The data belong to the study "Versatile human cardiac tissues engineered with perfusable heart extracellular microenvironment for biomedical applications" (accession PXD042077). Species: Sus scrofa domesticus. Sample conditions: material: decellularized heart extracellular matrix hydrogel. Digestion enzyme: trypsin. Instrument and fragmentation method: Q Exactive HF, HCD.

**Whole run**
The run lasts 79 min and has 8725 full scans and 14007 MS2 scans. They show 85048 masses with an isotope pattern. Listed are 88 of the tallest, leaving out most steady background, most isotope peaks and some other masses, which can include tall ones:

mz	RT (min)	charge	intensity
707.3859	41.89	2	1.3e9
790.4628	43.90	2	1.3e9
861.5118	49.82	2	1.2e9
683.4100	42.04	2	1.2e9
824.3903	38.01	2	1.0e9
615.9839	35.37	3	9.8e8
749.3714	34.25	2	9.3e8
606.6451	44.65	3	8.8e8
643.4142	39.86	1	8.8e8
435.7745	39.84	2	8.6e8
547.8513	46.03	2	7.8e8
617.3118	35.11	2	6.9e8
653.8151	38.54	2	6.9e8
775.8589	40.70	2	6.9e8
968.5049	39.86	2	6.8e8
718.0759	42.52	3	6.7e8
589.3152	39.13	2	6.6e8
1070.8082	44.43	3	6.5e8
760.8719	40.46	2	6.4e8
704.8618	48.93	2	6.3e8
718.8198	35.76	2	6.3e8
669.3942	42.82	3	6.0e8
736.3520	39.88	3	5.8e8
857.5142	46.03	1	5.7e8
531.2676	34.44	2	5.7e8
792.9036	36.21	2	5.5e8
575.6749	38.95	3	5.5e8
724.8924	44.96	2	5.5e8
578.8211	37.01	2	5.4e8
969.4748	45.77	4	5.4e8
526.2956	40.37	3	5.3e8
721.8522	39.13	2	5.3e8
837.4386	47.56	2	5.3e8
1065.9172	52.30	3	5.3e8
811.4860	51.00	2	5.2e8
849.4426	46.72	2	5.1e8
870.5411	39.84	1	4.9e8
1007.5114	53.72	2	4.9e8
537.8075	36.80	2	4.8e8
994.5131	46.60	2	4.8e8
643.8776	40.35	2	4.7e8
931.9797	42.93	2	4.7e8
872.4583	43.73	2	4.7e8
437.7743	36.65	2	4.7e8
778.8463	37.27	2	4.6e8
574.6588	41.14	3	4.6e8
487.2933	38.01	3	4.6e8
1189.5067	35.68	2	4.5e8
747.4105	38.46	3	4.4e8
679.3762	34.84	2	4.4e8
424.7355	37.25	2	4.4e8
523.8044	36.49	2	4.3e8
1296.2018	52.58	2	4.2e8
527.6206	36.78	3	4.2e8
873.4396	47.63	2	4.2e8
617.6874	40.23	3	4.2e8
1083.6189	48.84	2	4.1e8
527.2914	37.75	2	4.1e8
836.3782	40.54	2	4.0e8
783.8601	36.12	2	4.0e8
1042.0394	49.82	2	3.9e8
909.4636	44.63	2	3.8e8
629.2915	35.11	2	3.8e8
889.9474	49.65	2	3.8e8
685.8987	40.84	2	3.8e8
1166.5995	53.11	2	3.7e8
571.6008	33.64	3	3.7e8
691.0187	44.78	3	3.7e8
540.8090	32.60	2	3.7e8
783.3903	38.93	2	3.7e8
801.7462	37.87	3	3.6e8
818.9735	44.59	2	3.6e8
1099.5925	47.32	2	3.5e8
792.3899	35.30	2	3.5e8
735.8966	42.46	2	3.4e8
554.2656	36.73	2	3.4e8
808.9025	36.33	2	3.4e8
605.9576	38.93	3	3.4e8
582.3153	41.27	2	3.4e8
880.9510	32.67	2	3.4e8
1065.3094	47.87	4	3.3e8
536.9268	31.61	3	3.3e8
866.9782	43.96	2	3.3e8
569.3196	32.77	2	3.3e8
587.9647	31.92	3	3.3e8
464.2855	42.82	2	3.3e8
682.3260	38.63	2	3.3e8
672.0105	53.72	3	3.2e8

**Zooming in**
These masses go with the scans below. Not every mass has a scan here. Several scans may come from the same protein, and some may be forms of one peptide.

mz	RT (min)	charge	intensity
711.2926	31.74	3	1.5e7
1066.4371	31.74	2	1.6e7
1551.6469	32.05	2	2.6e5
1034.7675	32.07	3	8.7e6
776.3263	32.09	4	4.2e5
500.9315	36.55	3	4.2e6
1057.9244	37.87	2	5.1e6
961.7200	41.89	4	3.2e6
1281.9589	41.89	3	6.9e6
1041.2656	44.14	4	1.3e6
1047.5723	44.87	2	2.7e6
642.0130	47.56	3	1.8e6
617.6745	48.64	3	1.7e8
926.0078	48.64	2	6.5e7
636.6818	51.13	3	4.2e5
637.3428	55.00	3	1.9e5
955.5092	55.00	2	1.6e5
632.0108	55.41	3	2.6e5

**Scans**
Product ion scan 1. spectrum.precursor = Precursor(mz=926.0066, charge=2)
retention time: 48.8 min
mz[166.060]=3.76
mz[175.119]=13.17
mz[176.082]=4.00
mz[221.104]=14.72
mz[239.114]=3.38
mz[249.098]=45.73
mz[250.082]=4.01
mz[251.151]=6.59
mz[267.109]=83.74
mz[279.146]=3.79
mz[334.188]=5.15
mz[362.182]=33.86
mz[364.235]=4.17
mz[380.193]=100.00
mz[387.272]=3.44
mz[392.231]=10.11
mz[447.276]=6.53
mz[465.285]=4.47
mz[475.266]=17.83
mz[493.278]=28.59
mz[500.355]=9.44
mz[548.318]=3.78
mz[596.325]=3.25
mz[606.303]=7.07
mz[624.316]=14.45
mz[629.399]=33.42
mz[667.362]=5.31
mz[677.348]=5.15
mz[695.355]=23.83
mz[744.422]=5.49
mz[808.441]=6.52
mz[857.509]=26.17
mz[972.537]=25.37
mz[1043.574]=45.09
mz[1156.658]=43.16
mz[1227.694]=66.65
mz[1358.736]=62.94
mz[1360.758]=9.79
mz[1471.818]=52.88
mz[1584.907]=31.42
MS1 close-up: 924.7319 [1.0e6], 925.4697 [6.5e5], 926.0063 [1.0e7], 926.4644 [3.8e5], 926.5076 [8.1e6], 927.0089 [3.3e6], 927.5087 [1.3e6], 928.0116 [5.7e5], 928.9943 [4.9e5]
Best candidate: EHLLMALADLDELLVR
Estimated probability: 0.99
Not ruled out: none close
Peak assignments: b3+ at 380.193 | b2+ at 267.109 | y11+ at 1227.694 | y12+ at 1358.736 | y13+ at 1471.818 | b2-H2O+ at 249.098 | y9+ at 1043.574 | y10+ at 1156.658 | b3-H2O+ at 362.182 | y5+ at 629.399 | y14+ at 1584.907 | b4+ at 493.278 | y7+ at 857.509 | y8+ at 972.537 | b6+ at 695.355 | b4-H2O+ at 475.266 | b5+ at 624.316 | y1+ at 175.119 | y4+ at 500.355 | b5-H2O+ at 606.303 | internal HL at 251.151 | b7+ at 808.441 | y6+ at 744.422 | a6+ at 667.362 | b6-H2O+ at 677.348 | a4+ at 465.285 | internal HLL at 364.235 | y3+ at 387.272 | a2+ at 239.114 | a5+ at 596.325

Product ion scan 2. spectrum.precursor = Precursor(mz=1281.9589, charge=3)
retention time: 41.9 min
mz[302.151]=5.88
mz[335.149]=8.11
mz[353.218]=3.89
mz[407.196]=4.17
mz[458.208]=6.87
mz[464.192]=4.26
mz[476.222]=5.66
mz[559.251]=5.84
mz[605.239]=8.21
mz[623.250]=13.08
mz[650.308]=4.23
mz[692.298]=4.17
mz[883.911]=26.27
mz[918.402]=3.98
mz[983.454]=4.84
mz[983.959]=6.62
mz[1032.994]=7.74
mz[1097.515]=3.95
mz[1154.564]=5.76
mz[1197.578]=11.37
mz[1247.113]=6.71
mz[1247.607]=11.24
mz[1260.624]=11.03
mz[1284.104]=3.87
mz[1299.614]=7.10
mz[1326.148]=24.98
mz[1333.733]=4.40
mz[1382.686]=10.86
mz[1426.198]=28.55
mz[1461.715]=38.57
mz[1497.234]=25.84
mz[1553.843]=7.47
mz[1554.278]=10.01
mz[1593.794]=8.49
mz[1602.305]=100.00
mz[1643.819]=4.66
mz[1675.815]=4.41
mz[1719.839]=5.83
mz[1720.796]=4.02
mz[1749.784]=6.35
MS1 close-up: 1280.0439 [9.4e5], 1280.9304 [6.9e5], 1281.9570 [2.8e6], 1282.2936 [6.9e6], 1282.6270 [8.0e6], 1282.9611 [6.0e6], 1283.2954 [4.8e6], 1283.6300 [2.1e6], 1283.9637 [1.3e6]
Best candidate: ATFSSM[+15.9949]PLAASISAVSLEVAQPGPSEGPRAPEVEEC[+57.0215]R
Estimated probability: 0.99
Not ruled out: none close
Peak assignments: y31++ at 1602.305 | y28++ at 1461.715 | y27++ at 1426.198 | y16++ at 883.911 | y29++ at 1497.234 | y25++ at 1326.148 | b6-H2O+ at 623.250 | y22++ at 1197.578 | y23++ isotope at 1247.607 | parent-CH4SO+++ at 1260.624 | y26++ at 1382.686 | y31-NH3++ at 1593.794 | y2+ at 335.149 | y19++ at 1032.994 | y11+ at 1299.614 | y23++ at 1247.113 | y18++ isotope at 983.959 | y16-NH3+ at 1749.784 | b3-H2O+ at 302.151 | y18++ at 983.454 | y32-CH4SO++ at 1643.819 | y32++ at 1675.815 | y3+ at 464.192 | y11++ at 650.308 | b4+ at 407.196 | y5+ at 692.298 | y7+ at 918.402 | y20++ at 1097.515 | internal PLAA at 353.218

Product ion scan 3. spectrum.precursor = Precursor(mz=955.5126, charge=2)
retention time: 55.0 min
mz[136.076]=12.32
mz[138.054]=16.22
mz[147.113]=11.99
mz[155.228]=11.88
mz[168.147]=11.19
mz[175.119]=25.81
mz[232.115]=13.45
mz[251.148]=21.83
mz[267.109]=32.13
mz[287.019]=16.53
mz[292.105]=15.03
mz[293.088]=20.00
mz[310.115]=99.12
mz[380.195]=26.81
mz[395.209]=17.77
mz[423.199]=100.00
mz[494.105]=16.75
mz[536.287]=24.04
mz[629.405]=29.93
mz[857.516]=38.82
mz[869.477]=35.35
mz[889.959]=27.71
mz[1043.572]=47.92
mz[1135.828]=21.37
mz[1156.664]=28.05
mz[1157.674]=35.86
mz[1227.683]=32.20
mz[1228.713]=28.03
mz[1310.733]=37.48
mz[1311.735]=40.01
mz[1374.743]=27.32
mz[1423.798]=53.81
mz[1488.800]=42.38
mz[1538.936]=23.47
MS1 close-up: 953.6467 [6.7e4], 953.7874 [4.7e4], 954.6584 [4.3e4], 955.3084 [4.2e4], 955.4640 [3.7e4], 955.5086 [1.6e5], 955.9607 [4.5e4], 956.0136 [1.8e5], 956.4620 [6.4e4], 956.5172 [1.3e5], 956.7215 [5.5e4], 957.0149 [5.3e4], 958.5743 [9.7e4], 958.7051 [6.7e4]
Against scan 1, this peptide measures about 59.01 Da heavier. Shared peaks include scan 1's y1+, y5+, y7+, y9+, y10+ and y11+.
Best candidate: [+43.0058]-EHLLM[+15.9949]ALADLDELLVR
Estimated probability: 0.90
Not ruled out: none close
Peak assignments: b3+ at 423.199 | b2+ at 310.115 | y9+ at 1043.572 | y12-CH4SO+ isotope at 1311.735 | y7+ at 857.516 | y12-CH4SO+ at 1310.733 | y10+ isotope at 1157.674 | y15++ at 869.477 | y11+ at 1227.683 | y5+ at 629.405 | y10+ at 1156.664 | y12+ at 1374.743 | y1+ at 175.119 | b4+ at 536.287 | a3+ at 395.209 | b2-H2O+ at 292.105

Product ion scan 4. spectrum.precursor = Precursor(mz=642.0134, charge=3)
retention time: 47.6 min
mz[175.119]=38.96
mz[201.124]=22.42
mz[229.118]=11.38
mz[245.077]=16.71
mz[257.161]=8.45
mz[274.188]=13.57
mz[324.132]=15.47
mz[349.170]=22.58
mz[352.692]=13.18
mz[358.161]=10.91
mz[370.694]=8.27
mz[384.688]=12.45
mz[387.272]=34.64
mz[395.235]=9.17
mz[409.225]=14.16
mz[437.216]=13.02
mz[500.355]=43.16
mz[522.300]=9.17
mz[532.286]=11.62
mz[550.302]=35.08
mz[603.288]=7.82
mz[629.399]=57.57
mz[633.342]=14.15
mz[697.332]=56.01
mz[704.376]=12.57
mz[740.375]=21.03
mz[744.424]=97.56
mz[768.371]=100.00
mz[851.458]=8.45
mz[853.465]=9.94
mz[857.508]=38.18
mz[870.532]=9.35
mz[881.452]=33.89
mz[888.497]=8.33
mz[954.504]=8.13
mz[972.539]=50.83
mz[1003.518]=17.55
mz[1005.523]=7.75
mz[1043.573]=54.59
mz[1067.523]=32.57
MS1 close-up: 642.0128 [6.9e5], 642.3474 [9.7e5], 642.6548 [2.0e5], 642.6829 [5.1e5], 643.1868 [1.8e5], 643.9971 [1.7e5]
Compared with scan 3, the neutral mass is about 14.01 Da heavier. Recurring here: that scan's y1+, y5+, y7+ and y9+. Moved by the same mass: that scan's b2+ to 324.132, b3+ to 437.216, b4+ to 550.302.
Best candidate: [+57.0215]-EHLLM[+15.9949]ALADLDELLVR
Estimated probability: 0.65
Not ruled out: EH[+57.0215]LLM[+15.9949]ALADLDELLVR (confidence 0.10)
Too few site-determining ions to place the modification firmly.
Peak assignments, taking the likeliest candidate: b6+ at 768.371 | y6+ at 744.424 | y5+ at 629.399 | b5+ at 697.332 | y9+ at 1043.573 | y8+ at 972.539 | y4+ at 500.355 | y1+ at 175.119 | y7+ at 857.508 | b4+ at 550.302 | y3+ at 387.272 | b7+ at 881.452 | b9+ at 1067.523 | b5++ at 349.170 | internal DL-CO at 201.124 | a6+ at 740.375 | b9-CH4SO+ at 1003.518 | internal DE at 245.077 | b2+ at 324.132 | a3+ at 409.225 | y2+ at 274.188 | b3+ at 437.216 | b6-CH4SO+ at 704.376 | b6++ at 384.688 | b4-H2O+ at 532.286 | internal DL at 229.118 | internal LDE at 358.161 | a7+ at 853.465 | a4+ at 522.300 | y2-NH3+ at 257.161 | b8-CH4SO+ at 888.497

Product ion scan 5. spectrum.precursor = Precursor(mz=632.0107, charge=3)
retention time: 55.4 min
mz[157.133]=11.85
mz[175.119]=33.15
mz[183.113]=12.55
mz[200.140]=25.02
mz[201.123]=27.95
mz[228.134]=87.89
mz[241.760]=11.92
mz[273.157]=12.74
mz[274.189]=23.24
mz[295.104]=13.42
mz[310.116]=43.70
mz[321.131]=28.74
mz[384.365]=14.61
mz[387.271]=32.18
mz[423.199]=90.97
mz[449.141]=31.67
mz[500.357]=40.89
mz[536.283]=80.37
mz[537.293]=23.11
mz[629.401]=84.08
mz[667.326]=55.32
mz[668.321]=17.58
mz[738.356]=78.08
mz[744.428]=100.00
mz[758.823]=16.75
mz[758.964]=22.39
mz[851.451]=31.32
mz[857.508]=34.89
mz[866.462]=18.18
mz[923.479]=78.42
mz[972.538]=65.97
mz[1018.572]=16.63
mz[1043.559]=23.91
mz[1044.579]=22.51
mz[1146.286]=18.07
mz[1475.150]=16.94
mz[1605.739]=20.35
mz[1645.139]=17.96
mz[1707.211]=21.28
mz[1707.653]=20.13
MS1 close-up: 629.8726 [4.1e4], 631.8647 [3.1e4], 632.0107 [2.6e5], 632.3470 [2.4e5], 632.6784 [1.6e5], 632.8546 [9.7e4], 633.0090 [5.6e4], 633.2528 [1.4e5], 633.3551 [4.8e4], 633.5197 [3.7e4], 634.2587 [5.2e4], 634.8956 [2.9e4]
Relative to scan 3, the neutral mass is about 16.00 Da lighter. Shared peaks include that scan's b2+, b3+, b4+, y1+, y5+, y7+ and y9+.
Best candidate: [+43.0058]-EHLLMALADLDELLVR
Estimated probability: 0.90
Not ruled out: none close
Peak assignments: y6+ at 744.428 | b3+ at 423.199 | y5+ at 629.401 | b4+ at 536.283 | b6+ at 738.356 | y8+ at 972.538 | b5+ at 667.326 | b2+ at 310.116 | y4+ at 500.357 | y7+ at 857.508 | y1+ at 175.119 | y3+ at 387.271 | b7+ at 851.451 | y9+ at 1043.559 | y2+ at 274.189

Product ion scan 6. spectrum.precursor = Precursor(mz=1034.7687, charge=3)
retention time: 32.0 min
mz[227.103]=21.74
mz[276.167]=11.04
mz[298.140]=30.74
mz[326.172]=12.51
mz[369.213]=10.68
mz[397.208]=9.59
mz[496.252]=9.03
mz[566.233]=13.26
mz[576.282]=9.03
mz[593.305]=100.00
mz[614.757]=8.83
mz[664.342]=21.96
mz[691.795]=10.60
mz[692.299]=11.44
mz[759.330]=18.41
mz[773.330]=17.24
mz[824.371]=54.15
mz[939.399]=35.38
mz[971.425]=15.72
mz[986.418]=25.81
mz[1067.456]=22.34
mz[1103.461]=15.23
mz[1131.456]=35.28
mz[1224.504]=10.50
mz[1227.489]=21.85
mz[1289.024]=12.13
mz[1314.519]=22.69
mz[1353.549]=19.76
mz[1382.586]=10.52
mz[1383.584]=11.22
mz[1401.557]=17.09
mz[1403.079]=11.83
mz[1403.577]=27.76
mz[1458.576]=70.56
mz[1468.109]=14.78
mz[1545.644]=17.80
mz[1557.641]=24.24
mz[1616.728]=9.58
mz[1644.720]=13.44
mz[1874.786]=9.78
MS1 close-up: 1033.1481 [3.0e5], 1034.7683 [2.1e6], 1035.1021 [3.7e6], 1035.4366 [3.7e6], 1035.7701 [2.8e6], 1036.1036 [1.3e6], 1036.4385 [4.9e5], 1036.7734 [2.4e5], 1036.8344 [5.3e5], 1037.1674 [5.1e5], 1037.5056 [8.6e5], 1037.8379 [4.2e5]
Best candidate: APEVEEC[+57.0215]RC[+57.0215]PPGYVGSSC[+57.0215]QDC[+57.0215]APGYTR
Estimated probability: 0.99
Not ruled out: none close
Peak assignments: y5+ at 593.305 | y13+ at 1458.576 | y7+ at 824.371 | y8+ at 939.399 | b9+ at 1131.456 | b3+ at 298.140 | y24++ isotope at 1403.577 | y18++ at 986.418 | y14+ at 1557.641 | y11+ at 1314.519 | y9+ at 1067.456 | y6+ at 664.342 | y10+ at 1227.489 | internal PE at 227.103 | y23++ at 1353.549 | b13+ at 1545.644 | b13++ at 773.330 | y12+ at 1401.557 | b8+ at 971.425 | a9+ at 1103.461 | b14+ at 1644.720 | b9++ at 566.233 | internal PEV at 326.172 | y22++ at 1289.024 | y24++ at 1403.079 | b12++ isotope at 692.299 | b12+ isotope at 1383.584 | y2+ at 276.167 | a4+ at 369.213 | b12++ at 691.795 | b12+ at 1382.586 | y21++ at 1224.504 | y17+ at 1874.786 | b4+ at 397.208 | a14+ at 1616.728 | y4+ at 496.252 | y5-NH3+ at 576.282 | b10++ at 614.757

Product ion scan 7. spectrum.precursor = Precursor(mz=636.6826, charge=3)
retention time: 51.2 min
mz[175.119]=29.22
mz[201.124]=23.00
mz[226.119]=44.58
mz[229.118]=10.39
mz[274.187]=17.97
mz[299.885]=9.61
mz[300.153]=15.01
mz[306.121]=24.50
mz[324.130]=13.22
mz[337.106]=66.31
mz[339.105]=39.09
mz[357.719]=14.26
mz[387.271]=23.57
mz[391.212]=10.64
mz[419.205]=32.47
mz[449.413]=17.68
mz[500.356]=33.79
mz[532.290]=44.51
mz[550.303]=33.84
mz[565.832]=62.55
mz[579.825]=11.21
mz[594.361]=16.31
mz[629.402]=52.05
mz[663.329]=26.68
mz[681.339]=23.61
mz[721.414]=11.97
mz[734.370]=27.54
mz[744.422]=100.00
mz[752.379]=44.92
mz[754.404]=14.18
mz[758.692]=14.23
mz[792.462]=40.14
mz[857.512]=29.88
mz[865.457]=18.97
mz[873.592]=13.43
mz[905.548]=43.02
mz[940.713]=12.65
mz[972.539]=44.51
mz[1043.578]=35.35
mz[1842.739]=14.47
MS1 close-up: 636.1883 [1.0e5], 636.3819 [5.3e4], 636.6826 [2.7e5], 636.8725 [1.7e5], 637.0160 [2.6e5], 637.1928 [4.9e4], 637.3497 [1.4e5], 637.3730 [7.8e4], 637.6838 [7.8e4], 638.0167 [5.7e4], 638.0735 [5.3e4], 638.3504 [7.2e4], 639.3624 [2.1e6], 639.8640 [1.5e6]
Best candidate: [+57.0215]-EHLLMALADLDELLVR
Estimated probability: 0.45
Not ruled out: EH[+57.0215]LLMALADLDELLVR (confidence 0.30)
Too few site-determining ions to place the modification firmly.
Peak assignments, taking the likeliest candidate: y6+ at 744.422 | y5+ at 629.402 | b6+ at 752.379 | b4-H2O+ at 532.290 | y8+ at 972.539 | y9+ at 1043.578 | b4+ at 550.303 | y4+ at 500.356 | b3-H2O+ at 419.205 | y7+ at 857.512 | y1+ at 175.119 | b6-H2O+ at 734.370 | b5-H2O+ at 663.329 | b2-H2O+ at 306.121 | b5+ at 681.339 | y3+ at 387.271 | internal DL-CO at 201.124 | b7+ at 865.457 | y2+ at 274.187 | b2+ at 324.130 | internal DL at 229.118

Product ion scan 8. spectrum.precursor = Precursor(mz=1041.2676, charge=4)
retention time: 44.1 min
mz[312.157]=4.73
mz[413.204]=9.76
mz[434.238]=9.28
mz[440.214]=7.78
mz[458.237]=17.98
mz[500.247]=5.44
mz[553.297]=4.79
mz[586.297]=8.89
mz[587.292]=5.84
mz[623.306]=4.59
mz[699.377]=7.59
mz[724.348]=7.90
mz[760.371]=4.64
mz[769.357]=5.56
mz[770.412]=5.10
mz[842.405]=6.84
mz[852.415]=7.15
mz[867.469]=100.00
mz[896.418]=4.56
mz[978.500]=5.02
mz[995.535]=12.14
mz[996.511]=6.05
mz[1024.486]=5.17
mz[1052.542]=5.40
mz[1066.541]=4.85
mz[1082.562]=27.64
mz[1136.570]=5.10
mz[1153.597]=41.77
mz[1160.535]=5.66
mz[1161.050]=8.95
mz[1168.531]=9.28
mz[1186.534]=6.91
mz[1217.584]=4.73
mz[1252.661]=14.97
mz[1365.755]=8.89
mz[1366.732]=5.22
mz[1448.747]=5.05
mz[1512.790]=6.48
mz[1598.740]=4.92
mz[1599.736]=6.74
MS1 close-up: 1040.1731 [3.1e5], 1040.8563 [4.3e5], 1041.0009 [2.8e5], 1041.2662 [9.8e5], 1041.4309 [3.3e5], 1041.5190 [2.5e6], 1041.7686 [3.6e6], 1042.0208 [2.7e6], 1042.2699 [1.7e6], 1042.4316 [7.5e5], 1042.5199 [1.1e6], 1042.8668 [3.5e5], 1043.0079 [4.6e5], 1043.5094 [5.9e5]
Best candidate: YSLSYTAGAQGSPLSDPDVQITGNNIM[+15.9949]LVASQPALQGPER
Estimated probability: 0.90
Not ruled out: none close
Peak assignments: y8+ at 867.469 | y11+ at 1153.597 | y10+ at 1082.562 | y4+ at 458.237 | y12+ at 1252.661 | y9+ at 995.535 | internal PLSD at 413.204 | b12-H2O+ at 1168.531 | y8++ at 434.238 | y5+ at 586.297 | y13+ at 1365.755 | internal PDVQ at 440.214 | y6+ at 699.377 | b12+ at 1186.534 | b16+ isotope at 1599.736 | y14+ at 1512.790 | b10-H2O+ at 1024.486 | y11-NH3+ at 1136.570 | y7+ at 770.412 | y9-NH3+ at 978.500 | b16+ at 1598.740 | internal PDVQI at 553.297 | internal PDV at 312.157 | b9-H2O+ at 896.418

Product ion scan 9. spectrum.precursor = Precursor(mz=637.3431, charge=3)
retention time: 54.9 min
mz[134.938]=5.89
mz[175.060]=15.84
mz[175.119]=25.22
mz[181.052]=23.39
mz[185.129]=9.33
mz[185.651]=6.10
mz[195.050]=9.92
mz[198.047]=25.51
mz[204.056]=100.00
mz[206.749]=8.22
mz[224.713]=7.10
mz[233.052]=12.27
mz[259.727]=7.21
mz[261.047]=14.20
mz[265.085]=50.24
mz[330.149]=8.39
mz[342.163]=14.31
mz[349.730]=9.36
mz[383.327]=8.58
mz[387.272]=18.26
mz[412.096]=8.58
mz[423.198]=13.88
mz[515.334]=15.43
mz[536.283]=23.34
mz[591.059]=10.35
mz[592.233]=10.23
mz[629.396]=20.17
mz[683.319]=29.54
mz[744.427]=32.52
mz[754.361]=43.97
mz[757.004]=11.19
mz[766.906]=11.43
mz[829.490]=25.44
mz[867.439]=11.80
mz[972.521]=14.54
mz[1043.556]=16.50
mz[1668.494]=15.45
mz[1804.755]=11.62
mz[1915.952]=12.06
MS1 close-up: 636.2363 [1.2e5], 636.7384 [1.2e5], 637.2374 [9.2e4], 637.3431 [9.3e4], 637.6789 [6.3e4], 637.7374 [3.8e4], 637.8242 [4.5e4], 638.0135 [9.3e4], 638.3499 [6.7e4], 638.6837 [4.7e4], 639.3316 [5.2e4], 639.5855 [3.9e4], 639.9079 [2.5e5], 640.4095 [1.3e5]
Same neutral mass as scan 3, at another charge and at about the same time. The peaks in common include that scan's b3+, b4+, y1+ and y5+.
Best candidate: [+43.0058]-EHLLM[+15.9949]ALADLDELLVR
Estimated probability: 0.85
Not ruled out: none close
Peak assignments: b6+ at 754.361 | y6+ at 744.427 | b5+ at 683.319 | y1+ at 175.119 | b4+ at 536.283 | y5+ at 629.396 | y3+ at 387.272 | b5++ at 342.163 | b3+ at 423.198 | b7+ at 867.439

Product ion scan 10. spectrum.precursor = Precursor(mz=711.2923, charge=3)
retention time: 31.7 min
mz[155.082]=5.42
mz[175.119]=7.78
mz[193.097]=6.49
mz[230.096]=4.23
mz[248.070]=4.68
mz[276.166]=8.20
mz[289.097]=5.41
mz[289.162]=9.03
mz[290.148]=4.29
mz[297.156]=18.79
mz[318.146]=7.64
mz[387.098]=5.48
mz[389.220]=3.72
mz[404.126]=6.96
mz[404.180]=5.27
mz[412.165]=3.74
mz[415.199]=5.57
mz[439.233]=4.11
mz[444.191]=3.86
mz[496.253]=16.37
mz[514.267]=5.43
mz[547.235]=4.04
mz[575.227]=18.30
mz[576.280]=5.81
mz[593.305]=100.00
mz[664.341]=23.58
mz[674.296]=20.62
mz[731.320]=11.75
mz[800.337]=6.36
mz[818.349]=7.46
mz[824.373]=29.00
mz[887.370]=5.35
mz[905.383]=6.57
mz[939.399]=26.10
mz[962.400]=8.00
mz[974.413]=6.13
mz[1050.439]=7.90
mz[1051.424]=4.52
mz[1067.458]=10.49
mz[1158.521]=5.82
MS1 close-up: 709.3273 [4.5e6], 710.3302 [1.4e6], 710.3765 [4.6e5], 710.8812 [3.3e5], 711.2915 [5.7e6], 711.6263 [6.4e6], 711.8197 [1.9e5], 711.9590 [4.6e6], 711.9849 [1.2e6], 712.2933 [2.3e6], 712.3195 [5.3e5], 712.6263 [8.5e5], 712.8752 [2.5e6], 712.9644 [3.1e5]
Compared with scan 6, this peptide measures about 970.43 Da lighter. Shared peaks include that scan's y2+, y4+, y5+, y6+, y7+, y8+ and y9+. Shifted by that mass: that scan's b12+ to 412.165 (b4+ here), b13+ to 575.227 (b5+ here), b14+ to 674.296 (b6+ here).
Best candidate: C[+57.0215]PPGYVGSSC[+57.0215]QDC[+57.0215]APGYTR
Estimated probability: 0.99
Not ruled out: none close
Peak assignments: y5+ at 593.305 | y7+ at 824.373 | y8+ at 939.399 | y6+ at 664.341 | b6+ at 674.296 | y5++ at 297.156 | b5+ at 575.227 | y4+ at 496.253 | b7+ at 731.320 | y9+ at 1067.458 | y2+ at 276.166 | y9-NH3+ at 1050.439 | y1+ at 175.119 | internal PGY at 318.146 | b8+ at 818.349 | internal C[+57.0215]QD at 404.126 | b9+ at 905.383 | b8-H2O+ at 800.337 | y5-NH3+ at 576.280 | internal PPGY at 415.199 | internal PPGYV at 514.267 | internal PG at 155.082 | internal C[+57.0215]Q at 289.097 | b9-H2O+ at 887.370 | y7-NH3++ at 404.180 | internal SC[+57.0215] at 248.070 | a2+ at 230.096 | y3+ at 439.233 | a5+ at 547.235 | b4+ at 412.165

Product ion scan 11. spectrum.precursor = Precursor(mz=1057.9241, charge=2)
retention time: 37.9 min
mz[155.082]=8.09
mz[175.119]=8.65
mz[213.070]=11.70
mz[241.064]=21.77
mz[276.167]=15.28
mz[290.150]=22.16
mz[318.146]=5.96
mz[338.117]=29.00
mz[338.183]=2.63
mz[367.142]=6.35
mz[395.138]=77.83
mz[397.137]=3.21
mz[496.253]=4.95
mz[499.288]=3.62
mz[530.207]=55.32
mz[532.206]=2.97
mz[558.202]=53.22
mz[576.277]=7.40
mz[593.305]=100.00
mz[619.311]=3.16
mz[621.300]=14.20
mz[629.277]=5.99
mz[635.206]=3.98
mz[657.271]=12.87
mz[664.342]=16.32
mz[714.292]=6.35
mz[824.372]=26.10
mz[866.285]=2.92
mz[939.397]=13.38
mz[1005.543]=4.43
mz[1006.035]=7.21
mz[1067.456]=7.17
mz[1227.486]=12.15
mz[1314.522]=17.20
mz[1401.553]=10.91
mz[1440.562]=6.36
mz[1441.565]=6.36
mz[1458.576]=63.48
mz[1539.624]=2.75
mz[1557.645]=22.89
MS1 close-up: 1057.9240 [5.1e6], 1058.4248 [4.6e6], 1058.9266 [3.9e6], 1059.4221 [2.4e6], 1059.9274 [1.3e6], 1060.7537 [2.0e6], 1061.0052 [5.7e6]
Compared with scan 10, this peptide measures about 17.02 Da lighter. Recurring here: that scan's y1+, y2+, y4+, y5+, y6+, y7+, y8+ and y9+. Moved by the same mass: that scan's b4+ to 395.138, b5+ to 558.202, b6+ to 657.271, b7+ to 714.292.
Best candidate: C[+39.9949]PPGYVGSSC[+57.0215]QDC[+57.0215]APGYTR
Estimated probability: 0.75
Not ruled out: none close
Peak assignments: y5+ at 593.305 | b4+ at 395.138 | y13+ at 1458.576 | a5+ at 530.207 | b5+ at 558.202 | b3+ at 338.117 | y7+ at 824.372 | y14+ at 1557.645 | b2+ at 241.064 | y11+ at 1314.522 | y6+ at 664.342 | y2+ at 276.167 | y8+ at 939.397 | b6+ at 657.271 | y10+ at 1227.486 | a2+ at 213.070 | y12+ at 1401.553 | y1+ at 175.119 | internal PG at 155.082 | y5-NH3+ at 576.277 | y9+ at 1067.456 | y13-H2O+ at 1440.562 | y13-H2O+ isotope at 1441.565 | a4+ at 367.142 | b7+ at 714.292 | a6+ at 629.277 | internal PGY at 318.146 | y4+ at 496.253 | y14-H2O+ at 1539.624

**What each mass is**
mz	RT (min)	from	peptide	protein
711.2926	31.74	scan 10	C[+57.0215]PPGYVGSSC[+57.0215]QDC[+57.0215]APGYTR	Basement membrane-specific heparan sulfate proteoglycan core protein (A0A481BCW8)
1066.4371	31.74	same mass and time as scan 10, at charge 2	C[+57.0215]PPGYVGSSC[+57.0215]QDC[+57.0215]APGYTR	Basement membrane-specific heparan sulfate proteoglycan core protein (A0A481BCW8)
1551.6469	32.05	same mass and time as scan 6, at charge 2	APEVEEC[+57.0215]RC[+57.0215]PPGYVGSSC[+57.0215]QDC[+57.0215]APGYTR	Basement membrane-specific heparan sulfate proteoglycan core protein (A0A481BCW8)
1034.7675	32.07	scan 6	APEVEEC[+57.0215]RC[+57.0215]PPGYVGSSC[+57.0215]QDC[+57.0215]APGYTR	Basement membrane-specific heparan sulfate proteoglycan core protein (A0A481BCW8)
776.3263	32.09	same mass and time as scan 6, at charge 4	APEVEEC[+57.0215]RC[+57.0215]PPGYVGSSC[+57.0215]QDC[+57.0215]APGYTR	Basement membrane-specific heparan sulfate proteoglycan core protein (A0A481BCW8)
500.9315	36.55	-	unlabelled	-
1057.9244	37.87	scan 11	C[+39.9949]PPGYVGSSC[+57.0215]QDC[+57.0215]APGYTR (uncertain)	Basement membrane-specific heparan sulfate proteoglycan core protein (A0A481BCW8), if the peptide is right
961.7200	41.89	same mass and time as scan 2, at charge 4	ATFSSM[+15.9949]PLAASISAVSLEVAQPGPSEGPRAPEVEEC[+57.0215]R	Basement membrane-specific heparan sulfate proteoglycan core protein (A0A481BCW8)
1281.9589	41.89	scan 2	ATFSSM[+15.9949]PLAASISAVSLEVAQPGPSEGPRAPEVEEC[+57.0215]R	Basement membrane-specific heparan sulfate proteoglycan core protein (A0A481BCW8)
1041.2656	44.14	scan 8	YSLSYTAGAQGSPLSDPDVQITGNNIM[+15.9949]LVASQPALQGPER	Basement membrane-specific heparan sulfate proteoglycan core protein (A0A481BCW8)
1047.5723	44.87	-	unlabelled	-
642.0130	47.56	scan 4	[+57.0215]-EHLLM[+15.9949]ALADLDELLVR (uncertain)	Basement membrane-specific heparan sulfate proteoglycan core protein (A0A481BCW8), if the peptide is right
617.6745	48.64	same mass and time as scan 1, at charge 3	EHLLMALADLDELLVR	Basement membrane-specific heparan sulfate proteoglycan core protein (A0A481BCW8)
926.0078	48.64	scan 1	EHLLMALADLDELLVR	Basement membrane-specific heparan sulfate proteoglycan core protein (A0A481BCW8)
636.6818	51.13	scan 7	[+57.0215]-EHLLMALADLDELLVR (only a guess)	Basement membrane-specific heparan sulfate proteoglycan core protein (A0A481BCW8), if the peptide is right
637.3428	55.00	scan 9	[+43.0058]-EHLLM[+15.9949]ALADLDELLVR	Basement membrane-specific heparan sulfate proteoglycan core protein (A0A481BCW8)
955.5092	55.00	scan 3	[+43.0058]-EHLLM[+15.9949]ALADLDELLVR	Basement membrane-specific heparan sulfate proteoglycan core protein (A0A481BCW8)
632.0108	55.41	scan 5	[+43.0058]-EHLLMALADLDELLVR	Basement membrane-specific heparan sulfate proteoglycan core protein (A0A481BCW8)

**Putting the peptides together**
- Scans 1, 2, 3, 5, 6, 8, 9 and 10: 5 peptides of Basement membrane-specific heparan sulfate proteoglycan core protein (A0A481BCW8). These scans cover residues 1421-1460 and 1483-1554 of its 4403 residues. Scans 4, 7 and 11 may belong here too.